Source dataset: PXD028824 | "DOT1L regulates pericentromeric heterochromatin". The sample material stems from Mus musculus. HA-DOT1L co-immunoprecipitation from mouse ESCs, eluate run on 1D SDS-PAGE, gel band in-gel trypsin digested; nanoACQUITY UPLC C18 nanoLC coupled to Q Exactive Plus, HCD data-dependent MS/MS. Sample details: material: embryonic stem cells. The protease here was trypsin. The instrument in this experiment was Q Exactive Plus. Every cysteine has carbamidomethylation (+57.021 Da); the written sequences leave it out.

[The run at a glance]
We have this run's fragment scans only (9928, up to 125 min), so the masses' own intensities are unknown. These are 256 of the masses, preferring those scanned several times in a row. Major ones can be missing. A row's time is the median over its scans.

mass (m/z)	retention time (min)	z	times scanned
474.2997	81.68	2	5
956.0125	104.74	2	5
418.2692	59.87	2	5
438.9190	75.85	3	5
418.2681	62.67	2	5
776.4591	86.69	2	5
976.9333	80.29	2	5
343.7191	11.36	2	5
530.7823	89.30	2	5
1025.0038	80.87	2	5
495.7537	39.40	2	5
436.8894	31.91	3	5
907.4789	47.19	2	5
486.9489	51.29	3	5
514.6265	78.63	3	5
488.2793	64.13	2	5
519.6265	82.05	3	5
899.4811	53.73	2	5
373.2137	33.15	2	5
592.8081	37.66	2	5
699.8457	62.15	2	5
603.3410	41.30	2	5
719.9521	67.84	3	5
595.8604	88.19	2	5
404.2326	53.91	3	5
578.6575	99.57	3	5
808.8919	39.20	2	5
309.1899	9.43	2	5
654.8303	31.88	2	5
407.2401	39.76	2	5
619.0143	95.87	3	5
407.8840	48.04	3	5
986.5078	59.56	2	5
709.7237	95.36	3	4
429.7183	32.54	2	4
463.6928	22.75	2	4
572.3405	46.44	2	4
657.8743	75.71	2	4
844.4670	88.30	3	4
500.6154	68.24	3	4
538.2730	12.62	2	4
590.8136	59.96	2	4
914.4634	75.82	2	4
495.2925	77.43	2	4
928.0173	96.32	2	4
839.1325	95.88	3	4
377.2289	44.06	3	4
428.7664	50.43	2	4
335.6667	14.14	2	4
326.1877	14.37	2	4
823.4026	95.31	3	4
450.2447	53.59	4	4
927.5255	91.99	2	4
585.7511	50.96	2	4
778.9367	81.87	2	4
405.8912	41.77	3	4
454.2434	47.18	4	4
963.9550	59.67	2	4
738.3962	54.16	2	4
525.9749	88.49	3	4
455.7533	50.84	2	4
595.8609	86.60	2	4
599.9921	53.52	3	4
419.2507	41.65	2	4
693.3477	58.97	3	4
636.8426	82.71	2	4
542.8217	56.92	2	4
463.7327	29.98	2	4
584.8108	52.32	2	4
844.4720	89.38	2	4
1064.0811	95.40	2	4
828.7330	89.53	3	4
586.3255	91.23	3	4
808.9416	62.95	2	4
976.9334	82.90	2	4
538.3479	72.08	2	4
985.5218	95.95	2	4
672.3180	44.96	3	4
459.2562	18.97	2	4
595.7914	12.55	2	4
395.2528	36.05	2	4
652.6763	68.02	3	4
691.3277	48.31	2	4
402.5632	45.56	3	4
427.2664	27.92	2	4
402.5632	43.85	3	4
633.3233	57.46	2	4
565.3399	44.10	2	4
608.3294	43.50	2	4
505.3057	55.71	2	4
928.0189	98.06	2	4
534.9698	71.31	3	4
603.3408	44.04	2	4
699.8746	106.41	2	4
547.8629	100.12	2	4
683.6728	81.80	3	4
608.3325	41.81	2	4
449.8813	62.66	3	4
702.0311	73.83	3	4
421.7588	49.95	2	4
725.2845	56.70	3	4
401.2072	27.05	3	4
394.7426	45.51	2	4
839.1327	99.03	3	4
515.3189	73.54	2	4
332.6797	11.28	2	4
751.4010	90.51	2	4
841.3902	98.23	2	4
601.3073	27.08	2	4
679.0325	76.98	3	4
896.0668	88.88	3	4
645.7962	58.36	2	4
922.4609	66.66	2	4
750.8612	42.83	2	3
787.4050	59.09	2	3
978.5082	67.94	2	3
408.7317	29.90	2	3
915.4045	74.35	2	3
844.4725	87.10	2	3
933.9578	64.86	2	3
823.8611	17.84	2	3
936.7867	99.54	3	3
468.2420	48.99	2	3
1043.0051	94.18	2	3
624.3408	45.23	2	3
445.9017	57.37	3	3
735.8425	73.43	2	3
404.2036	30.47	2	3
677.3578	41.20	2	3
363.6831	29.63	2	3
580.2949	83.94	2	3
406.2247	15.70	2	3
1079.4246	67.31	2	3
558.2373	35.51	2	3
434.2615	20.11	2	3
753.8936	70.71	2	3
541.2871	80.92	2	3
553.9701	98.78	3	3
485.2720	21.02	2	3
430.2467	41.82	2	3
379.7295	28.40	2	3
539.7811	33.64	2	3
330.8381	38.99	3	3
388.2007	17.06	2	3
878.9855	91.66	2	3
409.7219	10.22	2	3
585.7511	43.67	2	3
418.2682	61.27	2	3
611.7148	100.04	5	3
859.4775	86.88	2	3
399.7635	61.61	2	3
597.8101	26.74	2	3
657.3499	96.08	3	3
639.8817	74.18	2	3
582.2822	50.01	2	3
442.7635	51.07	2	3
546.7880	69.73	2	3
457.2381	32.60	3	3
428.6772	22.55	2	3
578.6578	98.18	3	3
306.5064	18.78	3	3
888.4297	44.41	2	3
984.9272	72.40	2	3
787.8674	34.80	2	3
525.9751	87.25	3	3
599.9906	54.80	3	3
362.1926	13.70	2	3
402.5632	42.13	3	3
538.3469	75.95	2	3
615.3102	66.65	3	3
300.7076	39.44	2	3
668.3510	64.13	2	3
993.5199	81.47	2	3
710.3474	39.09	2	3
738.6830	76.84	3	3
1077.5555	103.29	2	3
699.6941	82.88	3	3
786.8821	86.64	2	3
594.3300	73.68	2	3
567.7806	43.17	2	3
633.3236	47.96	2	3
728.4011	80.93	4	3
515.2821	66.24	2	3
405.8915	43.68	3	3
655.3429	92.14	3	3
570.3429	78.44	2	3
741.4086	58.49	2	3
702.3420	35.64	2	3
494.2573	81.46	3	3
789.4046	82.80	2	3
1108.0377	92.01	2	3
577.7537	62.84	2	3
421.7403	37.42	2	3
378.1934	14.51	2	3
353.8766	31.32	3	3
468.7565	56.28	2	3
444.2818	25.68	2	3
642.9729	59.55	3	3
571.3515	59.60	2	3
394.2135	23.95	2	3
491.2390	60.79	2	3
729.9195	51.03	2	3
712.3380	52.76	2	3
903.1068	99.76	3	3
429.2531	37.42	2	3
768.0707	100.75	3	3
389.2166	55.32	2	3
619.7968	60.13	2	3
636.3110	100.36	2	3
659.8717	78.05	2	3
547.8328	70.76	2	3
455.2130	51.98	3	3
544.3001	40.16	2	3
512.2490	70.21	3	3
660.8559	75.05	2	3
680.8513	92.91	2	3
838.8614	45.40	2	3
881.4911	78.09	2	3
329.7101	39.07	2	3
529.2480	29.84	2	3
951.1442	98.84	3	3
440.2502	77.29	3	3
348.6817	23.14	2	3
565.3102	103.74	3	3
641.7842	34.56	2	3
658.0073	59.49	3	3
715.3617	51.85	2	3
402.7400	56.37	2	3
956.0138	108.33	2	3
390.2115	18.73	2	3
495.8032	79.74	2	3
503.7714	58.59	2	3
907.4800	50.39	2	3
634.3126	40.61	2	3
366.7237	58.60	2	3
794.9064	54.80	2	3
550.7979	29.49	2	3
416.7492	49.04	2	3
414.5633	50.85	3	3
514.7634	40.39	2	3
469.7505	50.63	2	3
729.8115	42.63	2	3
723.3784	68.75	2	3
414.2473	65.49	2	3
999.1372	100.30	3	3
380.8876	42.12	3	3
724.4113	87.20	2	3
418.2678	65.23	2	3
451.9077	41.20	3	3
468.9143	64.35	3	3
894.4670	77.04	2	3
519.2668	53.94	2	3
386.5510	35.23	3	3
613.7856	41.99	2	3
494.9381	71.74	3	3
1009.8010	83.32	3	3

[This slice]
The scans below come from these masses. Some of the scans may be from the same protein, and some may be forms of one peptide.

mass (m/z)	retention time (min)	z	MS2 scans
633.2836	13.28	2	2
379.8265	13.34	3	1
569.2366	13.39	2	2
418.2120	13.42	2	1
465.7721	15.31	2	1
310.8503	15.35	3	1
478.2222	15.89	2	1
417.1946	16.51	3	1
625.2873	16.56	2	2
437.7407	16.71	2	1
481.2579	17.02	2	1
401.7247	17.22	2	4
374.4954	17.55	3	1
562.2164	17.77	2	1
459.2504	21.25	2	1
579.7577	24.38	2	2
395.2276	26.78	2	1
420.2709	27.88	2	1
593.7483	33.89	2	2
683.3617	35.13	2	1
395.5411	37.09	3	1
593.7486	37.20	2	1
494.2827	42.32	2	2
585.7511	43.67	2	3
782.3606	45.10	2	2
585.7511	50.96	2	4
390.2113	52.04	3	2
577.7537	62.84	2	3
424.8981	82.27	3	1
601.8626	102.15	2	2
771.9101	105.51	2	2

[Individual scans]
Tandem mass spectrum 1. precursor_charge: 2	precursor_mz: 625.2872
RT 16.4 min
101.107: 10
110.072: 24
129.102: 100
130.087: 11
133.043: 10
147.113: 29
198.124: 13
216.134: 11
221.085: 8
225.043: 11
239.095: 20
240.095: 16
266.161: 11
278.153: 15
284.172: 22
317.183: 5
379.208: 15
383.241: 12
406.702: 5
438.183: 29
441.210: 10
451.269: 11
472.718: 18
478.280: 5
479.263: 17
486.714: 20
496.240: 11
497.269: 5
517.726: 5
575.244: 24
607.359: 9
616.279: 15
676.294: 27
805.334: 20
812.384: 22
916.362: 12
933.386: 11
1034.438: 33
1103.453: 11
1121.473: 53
Annotation: 147.113: y_1; 278.153: y_2; 438.183: y_3; 575.244: y_4; 676.294: y_5; 805.334: y_6; 933.386: y_7; 1034.438: y_8; 517.726: y_8^2+; 1121.473: y_9; 216.134: b_2; 317.183: b_3; 812.384: b_7; 406.702: b_7^2+; 486.714: b_8^2+; 1103.453: b_9; 129.102: y_1-18; 130.087: y_1-17; 916.362: y_7-17; 198.124: b_2-18; 101.107: a_1; 616.279: precursor-18^2+; 110.072: imm H; 133.043: imm C(cam)
Hits: {"KSTQETHCMK": "99%"}

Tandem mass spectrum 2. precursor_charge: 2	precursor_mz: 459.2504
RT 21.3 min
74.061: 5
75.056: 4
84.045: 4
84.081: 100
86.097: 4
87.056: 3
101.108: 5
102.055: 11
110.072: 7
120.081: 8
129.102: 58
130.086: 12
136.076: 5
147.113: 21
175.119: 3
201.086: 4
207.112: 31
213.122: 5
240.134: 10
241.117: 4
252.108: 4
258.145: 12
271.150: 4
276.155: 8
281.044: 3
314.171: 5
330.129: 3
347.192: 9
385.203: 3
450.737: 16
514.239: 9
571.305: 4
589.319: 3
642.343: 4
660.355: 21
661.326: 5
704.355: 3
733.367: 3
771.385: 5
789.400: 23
Annotation: 147.113: y_1; 276.155: y_2; 347.192: y_3; 589.319: y_5; 660.355: y_6; 789.400: y_7; 258.145: b_2; 571.305: b_5; 642.343: b_6; 771.385: b_7; 129.102: y_1-18; 130.086: y_1-17; 240.134: b_2-18; 241.117: b_2-17; 101.108: a_1; 450.737: precursor-17^2+; 314.171: internal-AEL; 330.129: internal-EAE; 84.045: imm E-18; 84.081: imm K-17; 86.097: imm L/I; 102.055: imm E
Hits: {"KEAELAEK": "99%"}

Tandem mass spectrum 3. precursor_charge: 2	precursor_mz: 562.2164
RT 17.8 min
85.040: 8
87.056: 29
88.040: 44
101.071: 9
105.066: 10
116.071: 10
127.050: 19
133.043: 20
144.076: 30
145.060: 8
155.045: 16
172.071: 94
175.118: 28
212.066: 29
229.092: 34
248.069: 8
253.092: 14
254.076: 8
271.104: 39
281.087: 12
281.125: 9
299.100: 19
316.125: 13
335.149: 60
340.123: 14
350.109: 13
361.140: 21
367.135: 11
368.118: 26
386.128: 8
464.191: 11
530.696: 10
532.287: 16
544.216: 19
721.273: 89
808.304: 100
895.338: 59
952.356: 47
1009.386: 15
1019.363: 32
Annotation: 175.118: y_1; 335.149: y_2; 464.191: y_3; 721.273: y_5; 361.140: y_5^2+; 808.304: y_6; 895.338: y_7; 952.356: y_8; 1009.386: y_9; 172.071: b_2; 229.092: b_3; 316.125: b_4; 544.216: y_4-17; 155.045: b_2-17; 212.066: b_3-17; 299.100: b_4-17; 386.128: b_5-17; 87.056: a_1; 144.076: a_2; 127.050: internal-GS-18; 145.060: internal-GS; 248.069: internal-SC; 133.043: imm C(cam)
Hits: {"NGGSSCPECR": "99%"}

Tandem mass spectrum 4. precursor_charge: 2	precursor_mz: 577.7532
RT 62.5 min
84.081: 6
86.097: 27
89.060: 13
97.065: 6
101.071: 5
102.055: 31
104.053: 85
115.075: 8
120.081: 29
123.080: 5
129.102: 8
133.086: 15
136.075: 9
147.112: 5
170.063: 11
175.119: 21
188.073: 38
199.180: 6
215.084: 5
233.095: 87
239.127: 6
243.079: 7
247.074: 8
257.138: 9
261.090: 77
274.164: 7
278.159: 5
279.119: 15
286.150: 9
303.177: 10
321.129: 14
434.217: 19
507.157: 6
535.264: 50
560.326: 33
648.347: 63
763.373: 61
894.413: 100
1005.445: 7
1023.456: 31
Annotation: 175.119: y_1; 303.177: y_2; 434.217: y_3; 535.264: y_4; 648.347: y_5; 763.373: y_6; 894.413: y_7; 1023.456: y_8; 261.090: b_2; 507.157: b_4; 286.150: y_2-17; 1005.445: y_8-18; 243.079: b_2-18; 233.095: a_2; 247.074: internal-MD; 86.097: imm L/I; 101.071: imm Q; 102.055: imm E; 104.053: imm M
Hits: {"MEMDLTMQR": "99%"}

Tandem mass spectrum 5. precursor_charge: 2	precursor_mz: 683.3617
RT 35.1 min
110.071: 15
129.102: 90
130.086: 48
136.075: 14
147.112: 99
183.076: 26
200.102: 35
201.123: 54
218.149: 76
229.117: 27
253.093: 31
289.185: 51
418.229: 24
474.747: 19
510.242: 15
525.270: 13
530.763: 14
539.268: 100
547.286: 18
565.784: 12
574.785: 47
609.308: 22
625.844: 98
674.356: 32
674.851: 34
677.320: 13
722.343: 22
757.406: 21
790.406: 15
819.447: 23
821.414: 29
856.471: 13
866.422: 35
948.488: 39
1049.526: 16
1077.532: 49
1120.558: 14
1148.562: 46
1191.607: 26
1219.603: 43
Annotation: 147.112: y_1; 218.149: y_2; 289.185: y_3; 418.229: y_4; 757.406: y_7; 856.471: y_8; 625.844: y_11^2+; 253.093: b_2; 510.242: b_4; 609.308: b_5; 819.447: b_7; 948.488: b_8; 474.747: b_8^2+; 1077.532: b_9; 539.268: b_9^2+; 1148.562: b_10; 574.785: b_10^2+; 1219.603: b_11; 129.102: y_1-18; 130.086: y_1-17; 201.123: y_2-17; 565.784: b_10-18^2+; 1049.526: a_9; 1191.607: a_11; 674.356: precursor-18^2+; 674.851: precursor-17^2+; 110.071: imm H
Hits: {"DHTRVPIEEAAK": "99%"}

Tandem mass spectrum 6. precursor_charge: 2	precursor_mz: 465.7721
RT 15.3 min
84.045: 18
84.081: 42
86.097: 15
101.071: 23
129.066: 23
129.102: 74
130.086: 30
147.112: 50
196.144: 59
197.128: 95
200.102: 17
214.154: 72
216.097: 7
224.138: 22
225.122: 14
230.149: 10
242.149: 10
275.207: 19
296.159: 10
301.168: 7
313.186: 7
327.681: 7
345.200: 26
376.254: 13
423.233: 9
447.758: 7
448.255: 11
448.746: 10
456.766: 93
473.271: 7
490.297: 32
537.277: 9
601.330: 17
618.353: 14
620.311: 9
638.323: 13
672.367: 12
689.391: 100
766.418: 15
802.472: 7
Annotation: 147.112: y_1; 275.207: y_2; 376.254: y_3; 490.297: y_4; 618.353: y_5; 689.391: y_6; 345.200: y_6^2+; 802.472: y_7; 242.149: b_2; 313.186: b_3; 129.102: y_1-18; 130.086: y_1-17; 473.271: y_4-17; 601.330: y_5-17; 301.168: y_5-17^2+; 672.367: y_6-17; 224.138: b_2-18; 225.122: b_2-17; 296.159: b_3-17; 423.233: b_4-18; 537.277: b_5-18; 638.323: b_6-18; 766.418: b_7-18; 101.071: a_1; 214.154: a_2; 456.766: precursor-18^2+; 200.102: internal-AQ; 216.097: internal-NT; 230.149: internal-TK; 84.045: imm Q-17; 84.081: imm K-17; 86.097: imm L/I
Hits: {"QIAQNTKK": "99%"}

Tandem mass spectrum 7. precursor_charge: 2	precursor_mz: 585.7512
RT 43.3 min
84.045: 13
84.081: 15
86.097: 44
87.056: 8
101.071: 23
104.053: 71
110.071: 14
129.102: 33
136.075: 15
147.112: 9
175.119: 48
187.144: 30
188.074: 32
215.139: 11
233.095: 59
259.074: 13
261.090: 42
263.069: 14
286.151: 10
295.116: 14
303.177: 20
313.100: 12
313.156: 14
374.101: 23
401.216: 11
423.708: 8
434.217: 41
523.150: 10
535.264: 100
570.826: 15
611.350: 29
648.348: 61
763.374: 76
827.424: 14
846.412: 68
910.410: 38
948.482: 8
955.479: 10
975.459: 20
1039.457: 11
Compared with scan 4, the neutral mass is about 16.00 Da heavier. Shared peaks include scan 4's b_2, y_1, y_2, y_3, y_4, y_5 and y_6. Moved by the same mass: scan 4's b_4 to 523.150, y_7 to 910.410, y_8 to 1039.457.
Annotation: 175.119: y_1; 303.177: y_2; 434.217: y_3; 535.264: y_4; 648.348: y_5; 763.374: y_6; 910.410: y_7; 1039.457: y_8; 261.090: b_2; 523.150: b_4; 286.151: y_2-17; 846.412: y_7-64; 975.459: y_8-64; 233.095: a_2; 187.144: internal-LT-28; 215.139: internal-LT; 263.069: internal-M(+15.99)D; 84.045: imm E-18; 86.097: imm L/I; 101.071: imm Q; 104.053: imm M
Hits: {"MEM(+15.99)DLTMQR": "99%"}

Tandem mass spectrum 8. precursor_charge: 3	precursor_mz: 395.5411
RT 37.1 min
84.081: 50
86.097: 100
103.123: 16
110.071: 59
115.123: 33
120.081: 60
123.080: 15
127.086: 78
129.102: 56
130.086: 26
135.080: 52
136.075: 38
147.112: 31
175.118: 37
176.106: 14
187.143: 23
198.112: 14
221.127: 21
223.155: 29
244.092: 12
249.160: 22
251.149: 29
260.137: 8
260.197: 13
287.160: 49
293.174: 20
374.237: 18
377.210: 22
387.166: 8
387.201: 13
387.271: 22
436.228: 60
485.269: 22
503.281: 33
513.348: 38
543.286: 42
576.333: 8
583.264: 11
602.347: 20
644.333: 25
Annotation: 147.112: y_1; 260.197: y_2; 374.237: y_3; 503.281: y_4; 602.347: y_5; 251.149: b_2; 436.228: b_4; 583.264: b_5; 129.102: y_1-18; 130.086: y_1-17; 485.269: y_4-18; 223.155: a_2; 84.081: imm K-17; 86.097: imm L/I; 110.071: imm H
Hits: {"HIANM(+15.99)VENLK": "99%"}

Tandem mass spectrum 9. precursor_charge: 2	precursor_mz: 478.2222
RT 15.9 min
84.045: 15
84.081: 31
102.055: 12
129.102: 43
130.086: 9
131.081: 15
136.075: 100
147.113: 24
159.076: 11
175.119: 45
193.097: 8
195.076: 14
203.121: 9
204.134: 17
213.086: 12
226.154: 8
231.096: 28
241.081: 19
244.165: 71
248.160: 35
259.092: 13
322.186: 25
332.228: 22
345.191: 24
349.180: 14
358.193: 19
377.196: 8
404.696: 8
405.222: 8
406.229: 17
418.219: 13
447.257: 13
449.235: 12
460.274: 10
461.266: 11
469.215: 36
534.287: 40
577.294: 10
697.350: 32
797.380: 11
Annotation: 147.113: y_1; 204.134: y_2; 332.228: y_3; 447.257: y_4; 534.287: y_5; 697.350: y_6; 349.180: y_6^2+; 259.092: b_2; 129.102: y_1-18; 130.086: y_1-17; 404.696: y_7-18^2+; 241.081: b_2-18; 102.055: a_1; 231.096: a_2; 469.215: precursor-18^2+; 84.045: imm E-18; 84.081: imm K-17; 136.075: imm Y
Hits: {"EEYSDKGK": "99%"}

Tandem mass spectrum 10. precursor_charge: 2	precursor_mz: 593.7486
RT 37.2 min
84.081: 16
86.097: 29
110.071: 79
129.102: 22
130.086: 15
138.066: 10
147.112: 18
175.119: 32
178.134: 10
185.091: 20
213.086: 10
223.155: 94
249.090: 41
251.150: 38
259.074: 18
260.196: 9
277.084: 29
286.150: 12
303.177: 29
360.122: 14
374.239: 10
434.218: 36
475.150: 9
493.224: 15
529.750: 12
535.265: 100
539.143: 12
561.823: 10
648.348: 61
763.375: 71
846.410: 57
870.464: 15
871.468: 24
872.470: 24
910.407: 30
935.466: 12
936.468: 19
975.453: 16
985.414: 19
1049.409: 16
Relative to scan 7, the neutral mass is about 15.99 Da heavier. Shared peaks include that scan's y_1, y_2, y_3, y_4, y_5, y_6 and y_7. Shifted by that mass: that scan's b_2 to 277.084, b_4 to 539.143.
Annotation: 175.119: y_1; 303.177: y_2; 434.218: y_3; 535.265: y_4; 648.348: y_5; 763.375: y_6; 910.407: y_7; 277.084: b_2; 539.143: b_4; 286.150: y_2-17; 846.410: y_7-64; 975.453: y_8-64; 213.086: b_2-64; 259.074: b_2-18; 360.122: b_3-64; 475.150: b_4-64; 249.090: a_2; 86.097: imm L/I
Hits: {"M(+15.99)EM(+15.99)DLTMQR": "99%"}

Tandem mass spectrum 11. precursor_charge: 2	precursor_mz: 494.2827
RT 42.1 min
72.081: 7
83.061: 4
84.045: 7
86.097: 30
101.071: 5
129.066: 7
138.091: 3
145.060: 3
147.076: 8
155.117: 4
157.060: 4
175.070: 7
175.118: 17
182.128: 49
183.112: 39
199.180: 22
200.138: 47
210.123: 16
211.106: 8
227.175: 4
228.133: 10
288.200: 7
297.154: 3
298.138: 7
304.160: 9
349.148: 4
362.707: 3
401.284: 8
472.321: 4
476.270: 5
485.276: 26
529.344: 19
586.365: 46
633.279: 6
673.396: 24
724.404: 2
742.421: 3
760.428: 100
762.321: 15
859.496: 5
Annotation: 175.118: y_1; 288.200: y_2; 401.284: y_3; 472.321: y_4; 529.344: y_5; 586.365: y_6; 673.396: y_7; 760.428: y_8; 859.496: y_9; 228.133: b_2; 742.421: y_8-18; 210.123: b_2-18; 211.106: b_2-17; 297.154: b_3-18; 298.138: b_3-17; 101.071: a_1; 200.138: a_2; 485.276: precursor-18^2+; 129.066: internal-GA; 145.060: internal-SG; 147.076: internal-SS-28; 157.060: internal-SS-18; 175.070: internal-SS; 199.180: internal-LL-28; 227.175: internal-LL; 72.081: imm V; 84.045: imm Q-17; 86.097: imm L/I
Hits: {"QVSSGGALLR": "75%"}

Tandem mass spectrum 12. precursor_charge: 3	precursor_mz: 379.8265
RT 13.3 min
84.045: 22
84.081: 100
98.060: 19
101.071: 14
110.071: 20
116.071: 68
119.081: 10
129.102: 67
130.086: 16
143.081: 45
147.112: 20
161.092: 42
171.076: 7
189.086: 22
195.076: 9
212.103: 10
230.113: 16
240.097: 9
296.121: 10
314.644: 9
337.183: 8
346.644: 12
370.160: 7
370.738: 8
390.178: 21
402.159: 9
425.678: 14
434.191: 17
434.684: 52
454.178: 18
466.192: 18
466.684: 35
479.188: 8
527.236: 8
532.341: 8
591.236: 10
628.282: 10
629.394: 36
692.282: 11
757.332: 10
Annotation: 147.112: y_1; 454.178: y_3; 591.236: y_4; 296.121: y_4^2+; 692.282: y_5; 346.644: y_5^2+; 189.086: b_2; 129.102: y_1-18; 130.086: y_1-17; 390.178: y_3-64; 527.236: y_4-64; 628.282: y_5-64; 314.644: y_5-64^2+; 757.332: y_6-64; 402.159: y_6-18^2+; 466.192: y_7-18^2+; 466.684: y_7-17^2+; 171.076: b_2-18; 161.092: a_2; 84.045: imm E-18; 84.081: imm K-17; 101.071: imm Q; 110.071: imm H
Hits: {"STQETHCM(+15.99)K": "99%"}

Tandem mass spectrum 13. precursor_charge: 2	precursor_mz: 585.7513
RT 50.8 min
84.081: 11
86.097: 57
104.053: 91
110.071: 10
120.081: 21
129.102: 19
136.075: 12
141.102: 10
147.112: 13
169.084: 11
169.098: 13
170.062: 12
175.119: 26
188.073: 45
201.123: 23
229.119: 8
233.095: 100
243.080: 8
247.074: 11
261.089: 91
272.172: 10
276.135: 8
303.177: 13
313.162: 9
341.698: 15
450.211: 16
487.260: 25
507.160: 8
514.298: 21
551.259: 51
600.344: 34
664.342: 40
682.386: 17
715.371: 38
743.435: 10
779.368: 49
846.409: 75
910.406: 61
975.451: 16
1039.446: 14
Same precursor as scan 7, but 7 min later. A modification may sit on another residue here, which would move the fragments between the two sites. Shared peaks include that scan's b_2, y_1, y_2, y_7 and y_8.
Annotation: 175.119: y_1; 303.177: y_2; 450.211: y_3; 551.259: y_4; 276.135: y_4^2+; 664.342: y_5; 779.368: y_6; 910.406: y_7; 1039.446: y_8; 261.089: b_2; 507.160: b_4; 487.260: y_4-64; 600.344: y_5-64; 715.371: y_6-64; 846.409: y_7-64; 975.451: y_8-64; 243.080: b_2-18; 233.095: a_2; 201.123: internal-DL-28; 229.119: internal-DL; 247.074: internal-MD; 86.097: imm L/I; 104.053: imm M
Hits: {"MEMDLTM(+15.99)QR": "99%"}

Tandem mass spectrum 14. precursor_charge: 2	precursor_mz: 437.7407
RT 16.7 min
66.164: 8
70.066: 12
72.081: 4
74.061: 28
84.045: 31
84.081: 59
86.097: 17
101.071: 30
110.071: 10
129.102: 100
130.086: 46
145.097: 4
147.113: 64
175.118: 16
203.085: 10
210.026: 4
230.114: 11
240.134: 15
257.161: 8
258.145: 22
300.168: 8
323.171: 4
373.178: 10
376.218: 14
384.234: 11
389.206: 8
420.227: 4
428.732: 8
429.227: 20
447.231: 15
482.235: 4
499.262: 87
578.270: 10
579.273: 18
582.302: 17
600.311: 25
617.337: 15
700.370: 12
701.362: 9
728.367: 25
Annotation: 147.113: y_1; 376.218: y_3; 384.234: b_3; 499.262: b_4; 600.311: b_5; 728.367: b_6; 129.102: y_1-18; 130.086: y_1-17; 257.161: y_2-18; 258.145: y_2-17; 482.235: b_4-17; 582.302: b_5-18; 700.370: a_6; 428.732: precursor-18^2+; 429.227: precursor-17^2+; 230.114: internal-TQ; 74.061: imm T; 84.045: imm Q-17; 84.081: imm K-17; 86.097: imm L/I; 101.071: imm Q
Hits: {"RNIDTQK": "99%"}

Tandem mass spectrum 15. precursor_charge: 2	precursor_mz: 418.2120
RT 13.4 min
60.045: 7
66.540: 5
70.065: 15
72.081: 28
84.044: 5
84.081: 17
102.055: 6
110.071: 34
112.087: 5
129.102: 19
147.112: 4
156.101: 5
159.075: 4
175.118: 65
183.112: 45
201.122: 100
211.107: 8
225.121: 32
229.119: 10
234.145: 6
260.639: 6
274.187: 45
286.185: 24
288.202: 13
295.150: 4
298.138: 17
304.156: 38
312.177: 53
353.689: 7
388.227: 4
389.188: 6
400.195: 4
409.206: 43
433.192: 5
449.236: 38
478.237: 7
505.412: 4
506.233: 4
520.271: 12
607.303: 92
Annotation: 175.118: y_1; 312.177: y_2; 449.236: y_3; 520.271: y_4; 260.639: y_4^2+; 607.303: y_5; 304.156: y_5^2+; 353.689: y_6^2+; 229.119: b_2; 295.150: y_2-17; 211.107: b_2-18; 298.138: b_3-18; 506.233: b_5-18; 102.055: a_1; 201.122: a_2; 409.206: precursor-18^2+; 159.075: internal-SA; 433.192: internal-SAHH; 60.045: imm S; 72.081: imm V; 84.044: imm E-18; 110.071: imm H; 112.087: imm R-17
Hits: {"EVSAHHR": "99%"}

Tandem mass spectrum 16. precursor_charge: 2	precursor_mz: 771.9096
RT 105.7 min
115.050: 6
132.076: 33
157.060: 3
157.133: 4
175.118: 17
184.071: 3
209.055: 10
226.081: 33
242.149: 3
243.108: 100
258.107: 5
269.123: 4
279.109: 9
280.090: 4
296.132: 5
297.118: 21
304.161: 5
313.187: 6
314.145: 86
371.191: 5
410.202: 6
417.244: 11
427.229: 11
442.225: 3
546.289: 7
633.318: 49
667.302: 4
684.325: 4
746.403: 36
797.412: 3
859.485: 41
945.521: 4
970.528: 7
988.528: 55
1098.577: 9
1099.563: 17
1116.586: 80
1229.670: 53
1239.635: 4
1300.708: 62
Annotation: 175.118: y_1; 304.161: y_2; 417.244: y_3; 546.289: y_4; 633.318: y_5; 746.403: y_6; 859.485: y_7; 988.528: y_8; 1116.586: y_9; 1229.670: y_10; 1300.708: y_11; 243.108: b_2; 314.145: b_3; 427.229: b_4; 684.325: b_6; 797.412: b_7; 1098.577: y_9-18; 1099.563: y_9-17; 226.081: b_2-17; 296.132: b_3-18; 297.118: b_3-17; 410.202: b_4-17; 667.302: b_6-17; 242.149: internal-LQ; 258.107: internal-QE; 313.187: internal-QAL; 371.191: internal-LQE; 442.225: internal-ALQE
Hits: {"NQALQELISELER": "99%"}

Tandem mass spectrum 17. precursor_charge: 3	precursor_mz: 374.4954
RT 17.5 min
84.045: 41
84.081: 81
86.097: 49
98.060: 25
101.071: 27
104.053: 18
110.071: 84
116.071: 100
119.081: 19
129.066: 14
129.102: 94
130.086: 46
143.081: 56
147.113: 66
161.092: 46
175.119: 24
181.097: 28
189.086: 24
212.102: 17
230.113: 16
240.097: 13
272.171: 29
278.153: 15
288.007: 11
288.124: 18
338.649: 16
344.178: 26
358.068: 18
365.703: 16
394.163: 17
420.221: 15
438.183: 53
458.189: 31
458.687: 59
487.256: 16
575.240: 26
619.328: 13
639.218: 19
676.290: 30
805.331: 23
Against scan 12, the neutral mass is about 15.99 Da lighter. Recurring here: that scan's b_2 and y_1. Shifted by that mass, divided by the ion's charge: that scan's y_3 to 438.183, y_4 to 575.240, y_4^2+ to 288.124, y_5 to 676.290, y_5^2+ to 338.649.
Annotation: 147.113: y_1; 278.153: y_2; 438.183: y_3; 575.240: y_4; 288.124: y_4^2+; 676.290: y_5; 338.649: y_5^2+; 805.331: y_6; 189.086: b_2; 129.102: y_1-18; 130.086: y_1-17; 394.163: y_6-18^2+; 458.189: y_7-18^2+; 458.687: y_7-17^2+; 161.092: a_2; 212.102: internal-TQ-18; 230.113: internal-TQ; 84.045: imm E-18; 84.081: imm K-17; 101.071: imm Q; 104.053: imm M; 110.071: imm H
Hits: {"STQETHCMK": "99%"}

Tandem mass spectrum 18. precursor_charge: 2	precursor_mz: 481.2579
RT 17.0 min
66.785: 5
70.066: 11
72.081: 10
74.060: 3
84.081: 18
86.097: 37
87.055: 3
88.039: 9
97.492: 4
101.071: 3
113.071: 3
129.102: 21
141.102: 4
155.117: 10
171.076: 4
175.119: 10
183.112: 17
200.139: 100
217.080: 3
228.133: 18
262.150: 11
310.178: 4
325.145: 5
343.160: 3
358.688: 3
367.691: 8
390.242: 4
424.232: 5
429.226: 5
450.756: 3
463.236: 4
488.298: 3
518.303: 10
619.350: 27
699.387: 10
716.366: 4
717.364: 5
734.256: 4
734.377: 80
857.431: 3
Annotation: 175.119: y_1; 262.150: y_2; 390.242: y_3; 518.303: y_4; 619.350: y_5; 310.178: y_5^2+; 734.377: y_6; 367.691: y_6^2+; 424.232: y_7^2+; 228.133: b_2; 343.160: b_3; 716.366: y_6-18; 358.688: y_6-18^2+; 325.145: b_3-18; 87.055: a_1; 200.139: a_2; 217.080: internal-DT; 74.060: imm T; 84.081: imm K-17; 86.097: imm L/I; 88.039: imm D; 101.071: imm Q
Hits: {"NIDTQKSR": "99%"}

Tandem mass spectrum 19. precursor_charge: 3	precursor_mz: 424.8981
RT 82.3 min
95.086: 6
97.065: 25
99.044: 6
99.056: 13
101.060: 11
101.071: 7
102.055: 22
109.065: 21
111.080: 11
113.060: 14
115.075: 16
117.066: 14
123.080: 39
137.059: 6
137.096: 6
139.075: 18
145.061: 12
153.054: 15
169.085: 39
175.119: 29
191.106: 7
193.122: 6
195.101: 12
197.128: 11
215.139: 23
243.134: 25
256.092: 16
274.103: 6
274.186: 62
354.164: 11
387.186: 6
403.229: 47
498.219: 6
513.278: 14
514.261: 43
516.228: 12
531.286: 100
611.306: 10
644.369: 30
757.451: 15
Annotation: 175.119: y_1; 274.186: y_2; 403.229: y_3; 531.286: y_4; 644.369: y_5; 757.451: y_6; 145.061: b_2; 274.103: b_3; 387.186: b_4; 516.228: b_5; 513.278: y_4-18; 514.261: y_4-17; 256.092: b_3-18; 498.219: b_5-18; 611.306: b_6-18; 117.066: a_2; 215.139: internal-EL-28; 243.134: internal-EL; 101.071: imm Q; 102.055: imm E
Hits: {"GSELELLQEVR": "99%"}

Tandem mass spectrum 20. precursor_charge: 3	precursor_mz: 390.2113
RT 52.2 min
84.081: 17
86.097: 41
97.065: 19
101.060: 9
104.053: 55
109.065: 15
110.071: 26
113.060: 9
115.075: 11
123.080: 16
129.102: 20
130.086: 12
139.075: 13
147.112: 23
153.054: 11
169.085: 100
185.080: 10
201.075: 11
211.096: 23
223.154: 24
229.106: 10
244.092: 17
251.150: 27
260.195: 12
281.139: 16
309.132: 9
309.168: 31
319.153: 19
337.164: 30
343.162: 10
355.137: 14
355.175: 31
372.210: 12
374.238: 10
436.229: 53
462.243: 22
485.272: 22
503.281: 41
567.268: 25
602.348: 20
Against scan 8, the neutral mass is about 15.99 Da lighter. Shared peaks include that scan's b_2, b_4, y_1, y_2, y_3, y_4 and y_5. Moved by the same mass: scan 8's b_5 to 567.268.
Annotation: 147.112: y_1; 260.195: y_2; 374.238: y_3; 503.281: y_4; 602.348: y_5; 251.150: b_2; 436.229: b_4; 567.268: b_5; 129.102: y_1-18; 130.086: y_1-17; 485.272: y_4-18; 223.154: a_2; 244.092: internal-EN; 343.162: internal-VEN; 84.081: imm K-17; 86.097: imm L/I; 104.053: imm M; 110.071: imm H
Hits: {"HIANMVENLK": "99%"}

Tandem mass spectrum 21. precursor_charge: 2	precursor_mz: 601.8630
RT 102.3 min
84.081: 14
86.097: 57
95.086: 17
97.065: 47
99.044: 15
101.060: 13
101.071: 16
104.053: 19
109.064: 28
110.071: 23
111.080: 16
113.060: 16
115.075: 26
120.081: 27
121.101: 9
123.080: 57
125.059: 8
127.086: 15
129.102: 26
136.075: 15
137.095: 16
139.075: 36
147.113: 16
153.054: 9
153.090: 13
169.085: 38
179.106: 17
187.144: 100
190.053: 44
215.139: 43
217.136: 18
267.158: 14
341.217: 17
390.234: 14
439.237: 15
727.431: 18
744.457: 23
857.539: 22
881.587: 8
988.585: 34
Annotation: 147.113: y_1; 390.234: y_4; 744.457: y_7; 857.539: y_8; 988.585: y_9; 215.139: b_2; 129.102: y_1-18; 727.431: y_7-17; 187.144: a_2; 84.081: imm K-17; 86.097: imm L/I; 101.071: imm Q; 104.053: imm M
Hits: {"TLMIQLLSGVK": "99%"}

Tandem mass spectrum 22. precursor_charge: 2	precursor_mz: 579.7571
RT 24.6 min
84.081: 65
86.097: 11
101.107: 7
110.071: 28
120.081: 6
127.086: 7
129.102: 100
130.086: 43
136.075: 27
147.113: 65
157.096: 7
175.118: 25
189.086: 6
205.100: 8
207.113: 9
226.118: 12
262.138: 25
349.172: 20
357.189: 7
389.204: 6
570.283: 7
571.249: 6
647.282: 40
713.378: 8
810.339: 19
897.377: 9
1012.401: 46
Annotation: 147.113: y_1; 262.138: y_2; 349.172: y_3; 647.282: b_5; 810.339: b_6; 897.377: b_7; 1012.401: b_8; 129.102: y_1-18; 130.086: y_1-17; 205.100: a_2; 571.249: precursor-17^2+; 84.081: imm K-17; 101.107: imm K; 136.075: imm Y
Hits: {"TMREEYSDK": "99%"}

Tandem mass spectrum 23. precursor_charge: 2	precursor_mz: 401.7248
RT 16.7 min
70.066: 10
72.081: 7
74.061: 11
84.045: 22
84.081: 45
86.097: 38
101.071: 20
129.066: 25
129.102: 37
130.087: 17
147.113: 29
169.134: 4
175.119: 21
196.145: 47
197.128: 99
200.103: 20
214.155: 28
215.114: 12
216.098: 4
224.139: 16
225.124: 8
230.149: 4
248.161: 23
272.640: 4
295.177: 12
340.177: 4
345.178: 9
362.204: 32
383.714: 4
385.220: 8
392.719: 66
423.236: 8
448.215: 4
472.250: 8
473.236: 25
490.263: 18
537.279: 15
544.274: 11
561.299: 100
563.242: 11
Against scan 6, the neutral mass is about 128.09 Da lighter. The peaks in common include scan 6's y_1. Moved by the same mass: scan 6's y_3 to 248.161 (y_2 here), y_4 to 362.204 (y_3 here), y_5 to 490.263 (y_4 here), y_6 to 561.299 (y_5 here).
Annotation: 147.113: y_1; 248.161: y_2; 362.204: y_3; 490.263: y_4; 561.299: y_5; 129.102: y_1-18; 130.087: y_1-17; 230.149: y_2-18; 345.178: y_3-17; 472.250: y_4-18; 473.236: y_4-17; 544.274: y_5-17; 272.640: y_5-17^2+; 224.139: b_2-18; 225.124: b_2-17; 295.177: b_3-18; 423.236: b_4-18; 537.279: b_5-18; 101.071: a_1; 214.155: a_2; 392.719: precursor-18^2+; 200.103: internal-AQ; 216.098: internal-NT; 74.061: imm T; 84.045: imm Q-17; 84.081: imm K-17; 86.097: imm L/I
Hits: {"QIAQNTK": "99%"}

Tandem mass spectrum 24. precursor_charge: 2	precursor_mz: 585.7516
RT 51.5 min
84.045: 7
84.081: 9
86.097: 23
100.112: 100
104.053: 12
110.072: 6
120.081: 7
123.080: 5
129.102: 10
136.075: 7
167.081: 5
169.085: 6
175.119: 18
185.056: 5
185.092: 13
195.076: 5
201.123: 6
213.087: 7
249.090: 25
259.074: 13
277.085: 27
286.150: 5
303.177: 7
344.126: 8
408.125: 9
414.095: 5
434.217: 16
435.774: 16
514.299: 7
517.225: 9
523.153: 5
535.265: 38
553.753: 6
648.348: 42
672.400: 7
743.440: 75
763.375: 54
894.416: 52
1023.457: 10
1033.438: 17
Same precursor as scan 7, but 8 min later. A modification may sit on another residue here, which would move the fragments between the two sites. The peaks in common include scan 7's b_4, y_1, y_2, y_3, y_4, y_5 and y_6.
Annotation: 175.119: y_1; 303.177: y_2; 434.217: y_3; 535.265: y_4; 648.348: y_5; 763.375: y_6; 894.416: y_7; 1023.457: y_8; 277.085: b_2; 408.125: b_3; 523.153: b_4; 286.150: y_2-17; 213.087: b_2-64; 259.074: b_2-18; 344.126: b_3-64; 249.090: a_2; 553.753: precursor-64^2+; 84.045: imm E-18; 86.097: imm L/I; 104.053: imm M
Hits: {"M(+15.99)EMDLTMQR": "99%"}

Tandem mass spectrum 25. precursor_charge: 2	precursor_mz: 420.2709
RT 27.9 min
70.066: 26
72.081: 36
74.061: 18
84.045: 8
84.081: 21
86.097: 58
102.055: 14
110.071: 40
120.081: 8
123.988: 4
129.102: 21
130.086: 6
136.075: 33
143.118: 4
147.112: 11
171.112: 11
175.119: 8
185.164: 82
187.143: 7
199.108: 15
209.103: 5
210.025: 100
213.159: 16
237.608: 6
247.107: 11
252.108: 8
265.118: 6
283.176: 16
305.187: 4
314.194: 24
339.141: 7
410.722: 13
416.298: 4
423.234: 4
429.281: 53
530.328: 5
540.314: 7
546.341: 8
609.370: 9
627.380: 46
Annotation: no assignments
Hits: no reliable match

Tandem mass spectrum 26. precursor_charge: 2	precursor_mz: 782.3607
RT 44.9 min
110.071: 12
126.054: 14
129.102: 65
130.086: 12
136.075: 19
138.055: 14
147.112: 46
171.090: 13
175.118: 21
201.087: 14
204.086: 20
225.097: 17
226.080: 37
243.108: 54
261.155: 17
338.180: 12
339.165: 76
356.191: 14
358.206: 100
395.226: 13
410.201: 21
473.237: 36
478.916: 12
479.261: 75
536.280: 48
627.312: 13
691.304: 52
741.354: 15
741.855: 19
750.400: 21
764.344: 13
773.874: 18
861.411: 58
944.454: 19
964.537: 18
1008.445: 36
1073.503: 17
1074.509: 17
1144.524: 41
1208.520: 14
Annotation: 147.112: y_1; 261.155: y_2; 358.206: y_3; 473.237: y_4; 691.304: y_6; 861.411: y_8; 1008.445: y_9; 1208.520: y_11; 243.108: b_2; 356.191: b_3; 944.454: b_9; 129.102: y_1-18; 130.086: y_1-17; 1144.524: y_11-64; 225.097: b_2-18; 226.080: b_2-17; 338.180: b_3-18; 339.165: b_3-17; 410.201: b_4-17; 201.087: internal-AE
Hits: {"QNLAEM(+15.99)GLAM(+15.99)DPNK": "99%"}

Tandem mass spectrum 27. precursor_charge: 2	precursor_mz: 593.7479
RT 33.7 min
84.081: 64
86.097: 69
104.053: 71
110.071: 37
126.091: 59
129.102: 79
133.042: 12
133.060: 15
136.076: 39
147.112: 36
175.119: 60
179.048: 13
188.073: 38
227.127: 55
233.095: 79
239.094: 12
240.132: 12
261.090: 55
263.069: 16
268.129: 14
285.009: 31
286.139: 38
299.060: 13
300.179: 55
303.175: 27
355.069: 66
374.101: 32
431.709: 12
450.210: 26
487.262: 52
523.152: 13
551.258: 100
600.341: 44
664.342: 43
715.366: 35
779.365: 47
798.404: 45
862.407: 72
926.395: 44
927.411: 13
Relative to scan 24, this peptide measures about 15.99 Da heavier. The peaks in common include scan 24's b_4, y_1 and y_2. Shifted by that mass: scan 24's y_3 to 450.210, y_4 to 551.258, y_5 to 664.342, y_6 to 779.365.
Annotation: 175.119: y_1; 303.175: y_2; 450.210: y_3; 551.258: y_4; 664.342: y_5; 779.365: y_6; 926.395: y_7; 261.090: b_2; 523.152: b_4; 487.262: y_4-64; 600.341: y_5-64; 715.366: y_6-64; 862.407: y_7-64; 233.095: a_2; 86.097: imm L/I; 104.053: imm M
Hits: {"MEM(+15.99)DLTM(+15.99)QR": "99%"}

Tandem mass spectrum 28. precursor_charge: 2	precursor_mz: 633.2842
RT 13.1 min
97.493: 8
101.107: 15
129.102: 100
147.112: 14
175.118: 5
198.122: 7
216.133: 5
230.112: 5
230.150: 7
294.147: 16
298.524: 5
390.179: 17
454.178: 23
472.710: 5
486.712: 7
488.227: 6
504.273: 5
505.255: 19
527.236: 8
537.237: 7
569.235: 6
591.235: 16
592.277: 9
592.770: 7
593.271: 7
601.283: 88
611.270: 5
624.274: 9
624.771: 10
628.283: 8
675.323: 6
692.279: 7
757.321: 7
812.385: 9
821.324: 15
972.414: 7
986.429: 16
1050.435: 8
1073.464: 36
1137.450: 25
Against scan 1, this peptide measures about 15.99 Da heavier. The peaks in common include scan 1's b_2, b_7, b_8^2+ and y_1. Moved by the same mass: scan 1's y_2 to 294.147, y_3 to 454.178, y_4 to 591.235, y_5 to 692.279, y_6 to 821.324.
Annotation: 147.112: y_1; 294.147: y_2; 454.178: y_3; 591.235: y_4; 692.279: y_5; 821.324: y_6; 1050.435: y_8; 1137.450: y_9; 569.235: y_9^2+; 216.133: b_2; 675.323: b_6; 812.385: b_7; 972.414: b_8; 486.712: b_8^2+; 129.102: y_1-18; 230.150: y_2-64; 390.179: y_3-64; 527.236: y_4-64; 628.283: y_5-64; 757.321: y_6-64; 986.429: y_8-64; 1073.464: y_9-64; 537.237: y_9-64^2+; 198.122: b_2-18; 101.107: a_1; 601.283: precursor-64^2+; 624.274: precursor-18^2+; 624.771: precursor-17^2+
Hits: {"KSTQETHCM(+15.99)K": "99%"}

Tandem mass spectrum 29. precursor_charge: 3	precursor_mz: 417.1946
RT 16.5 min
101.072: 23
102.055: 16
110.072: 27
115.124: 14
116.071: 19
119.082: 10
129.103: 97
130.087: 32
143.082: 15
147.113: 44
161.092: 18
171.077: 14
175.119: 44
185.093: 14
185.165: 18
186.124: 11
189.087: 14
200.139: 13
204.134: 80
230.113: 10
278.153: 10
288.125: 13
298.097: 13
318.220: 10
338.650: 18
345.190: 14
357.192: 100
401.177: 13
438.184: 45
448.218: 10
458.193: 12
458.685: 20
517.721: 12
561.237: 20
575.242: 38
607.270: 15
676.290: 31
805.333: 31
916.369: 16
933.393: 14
Same neutral mass as scan 1, in a different charge state and at about the same time. Shared peaks include scan 1's y_1, y_2, y_3, y_4, y_5, y_6, y_7 and y_8^2+.
Annotation: 147.113: y_1; 278.153: y_2; 438.184: y_3; 575.242: y_4; 288.125: y_4^2+; 676.290: y_5; 338.650: y_5^2+; 805.333: y_6; 933.393: y_7; 517.721: y_8^2+; 561.237: y_9^2+; 129.103: y_1-18; 130.087: y_1-17; 916.369: y_7-17; 458.193: y_7-18^2+; 458.685: y_7-17^2+; 101.072: imm Q; 102.055: imm E; 110.072: imm H
Hits: {"KSTQETHCMK": "99%"}

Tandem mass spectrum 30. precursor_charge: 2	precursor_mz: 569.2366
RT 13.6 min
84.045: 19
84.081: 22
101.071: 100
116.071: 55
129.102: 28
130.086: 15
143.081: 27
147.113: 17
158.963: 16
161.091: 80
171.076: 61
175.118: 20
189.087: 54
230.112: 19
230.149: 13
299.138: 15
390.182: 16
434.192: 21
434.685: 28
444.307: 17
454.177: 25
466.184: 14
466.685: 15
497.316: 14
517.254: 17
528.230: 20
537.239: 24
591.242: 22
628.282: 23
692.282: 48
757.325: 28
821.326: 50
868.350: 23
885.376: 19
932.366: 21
Same neutral mass as scan 12, in a different charge state and at about the same time. The peaks in common include that scan's b_2, y_1, y_3, y_4 and y_5.
Annotation: 147.113: y_1; 454.177: y_3; 591.242: y_4; 692.282: y_5; 821.326: y_6; 189.087: b_2; 129.102: y_1-18; 130.086: y_1-17; 230.149: y_2-64; 390.182: y_3-64; 628.282: y_5-64; 757.325: y_6-64; 932.366: y_7-17; 466.184: y_7-18^2+; 466.685: y_7-17^2+; 171.076: b_2-18; 299.138: b_3-18; 161.091: a_2; 537.239: precursor-64^2+; 230.112: internal-TQ; 84.045: imm E-18; 84.081: imm K-17; 101.071: imm Q
Hits: {"STQETHCM(+15.99)K": "99%"}

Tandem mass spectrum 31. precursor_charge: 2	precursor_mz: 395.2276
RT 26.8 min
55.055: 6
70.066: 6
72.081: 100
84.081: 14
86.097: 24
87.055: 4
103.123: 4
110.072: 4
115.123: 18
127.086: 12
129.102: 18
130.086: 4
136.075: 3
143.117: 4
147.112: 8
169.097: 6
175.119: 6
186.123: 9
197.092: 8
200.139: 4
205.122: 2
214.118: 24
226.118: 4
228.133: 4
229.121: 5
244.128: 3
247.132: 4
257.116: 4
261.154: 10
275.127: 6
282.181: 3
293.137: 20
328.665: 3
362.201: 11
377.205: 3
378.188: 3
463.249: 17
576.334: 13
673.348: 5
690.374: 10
Annotation: 147.112: y_1; 362.201: y_3; 463.249: y_4; 576.334: y_5; 214.118: b_2; 129.102: y_1-18; 130.086: y_1-17; 197.092: b_2-17; 87.055: a_1; 186.123: a_2; 72.081: imm V; 84.081: imm K-17; 86.097: imm L/I
Hits: {"NVLTNTK": "90%"}

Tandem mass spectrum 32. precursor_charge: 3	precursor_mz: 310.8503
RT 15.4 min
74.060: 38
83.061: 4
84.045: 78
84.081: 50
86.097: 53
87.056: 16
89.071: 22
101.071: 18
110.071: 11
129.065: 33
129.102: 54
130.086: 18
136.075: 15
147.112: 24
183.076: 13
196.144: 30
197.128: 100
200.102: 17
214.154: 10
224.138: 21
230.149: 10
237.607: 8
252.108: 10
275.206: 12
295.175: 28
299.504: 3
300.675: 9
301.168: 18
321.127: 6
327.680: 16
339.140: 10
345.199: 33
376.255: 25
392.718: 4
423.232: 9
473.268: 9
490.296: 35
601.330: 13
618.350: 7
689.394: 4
Same neutral mass as scan 6, at another charge and at about the same time. Recurring here: that scan's y_1, y_2, y_3, y_4, y_5, y_6 and y_6^2+.
Annotation: 147.112: y_1; 74.060: y_1^2+; 275.206: y_2; 376.255: y_3; 490.296: y_4; 618.350: y_5; 689.394: y_6; 345.199: y_6^2+; 392.718: b_7^2+; 129.102: y_1-18; 130.086: y_1-17; 473.268: y_4-17; 601.330: y_5-17; 300.675: y_5-18^2+; 301.168: y_5-17^2+; 224.138: b_2-18; 295.175: b_3-18; 423.232: b_4-18; 101.071: a_1; 214.154: a_2; 200.102: internal-AQ; 230.149: internal-TK; 84.045: imm Q-17; 84.081: imm K-17; 86.097: imm L/I; 87.056: imm N
Hits: {"QIAQNTKK": "99%"}

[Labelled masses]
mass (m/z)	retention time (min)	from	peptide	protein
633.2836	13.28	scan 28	KSTQETHCM(+15.99)K	Trim21
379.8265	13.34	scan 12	STQETHCM(+15.99)K	Trim21
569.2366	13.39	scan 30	STQETHCM(+15.99)K	Trim21
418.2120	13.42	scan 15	EVSAHHR	Cdk11b
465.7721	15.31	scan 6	QIAQNTKK	Trim21
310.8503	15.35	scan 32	QIAQNTKK	Trim21
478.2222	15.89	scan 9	EEYSDKGK	Cdk11b
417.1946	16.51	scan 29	KSTQETHCMK	Trim21
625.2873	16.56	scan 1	KSTQETHCMK	Trim21
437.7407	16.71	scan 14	RNIDTQK	Trim21
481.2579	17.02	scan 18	NIDTQKSR	Trim21
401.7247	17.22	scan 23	QIAQNTK	Trim21
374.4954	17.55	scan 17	STQETHCMK	Trim21
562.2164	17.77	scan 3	NGGSSCPECR	Trim21
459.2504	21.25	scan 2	KEAELAEK	Trim21
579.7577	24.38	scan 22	TMREEYSDK	Cdk11b
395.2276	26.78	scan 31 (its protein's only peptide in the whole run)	NVLTNTK	Plin4 (rests on one peptide)
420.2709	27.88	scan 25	unknown	-
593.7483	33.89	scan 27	MEM(+15.99)DLTM(+15.99)QR	Trim21
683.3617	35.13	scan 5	DHTRVPIEEAAK	Trim21
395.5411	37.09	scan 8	HIANM(+15.99)VENLK	Trim21
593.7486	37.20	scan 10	M(+15.99)EM(+15.99)DLTMQR	Trim21
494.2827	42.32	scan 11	QVSSGGALLR (uncertain)	-
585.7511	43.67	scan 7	MEM(+15.99)DLTMQR	Trim21
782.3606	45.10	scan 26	QNLAEM(+15.99)GLAM(+15.99)DPNK	Nop16
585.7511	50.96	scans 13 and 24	MEMDLTM(+15.99)QR	Trim21
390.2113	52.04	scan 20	HIANMVENLK	Trim21
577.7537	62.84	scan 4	MEMDLTMQR	Trim21
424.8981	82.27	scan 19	GSELELLQEVR	Trim21
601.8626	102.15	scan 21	TLMIQLLSGVK	Cdk11b
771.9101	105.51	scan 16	NQALQELISELER	Trim21

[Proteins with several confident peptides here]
- Scans 1, 2, 3, 4, 5, 6, 7, 8, 10, 12, 13, 14, 16, 17, 18, 19, 20, 23, 24, 27, 28, 29, 30 and 32: 13 peptides of E3 ubiquitin-protein ligase TRIM21 (Trim21, Q62191). These scans cover residues 50-59, 72-98, 126-137, 160-168, 173-181, 218-238 and 242-252 of its 470 residues.
- Scans 9, 15, 21 and 22: 4 peptides of Cyclin-dependent kinase 11B (Cdk11b, P24788). These scans cover residues 210-227 and 530-540 of its 784 residues.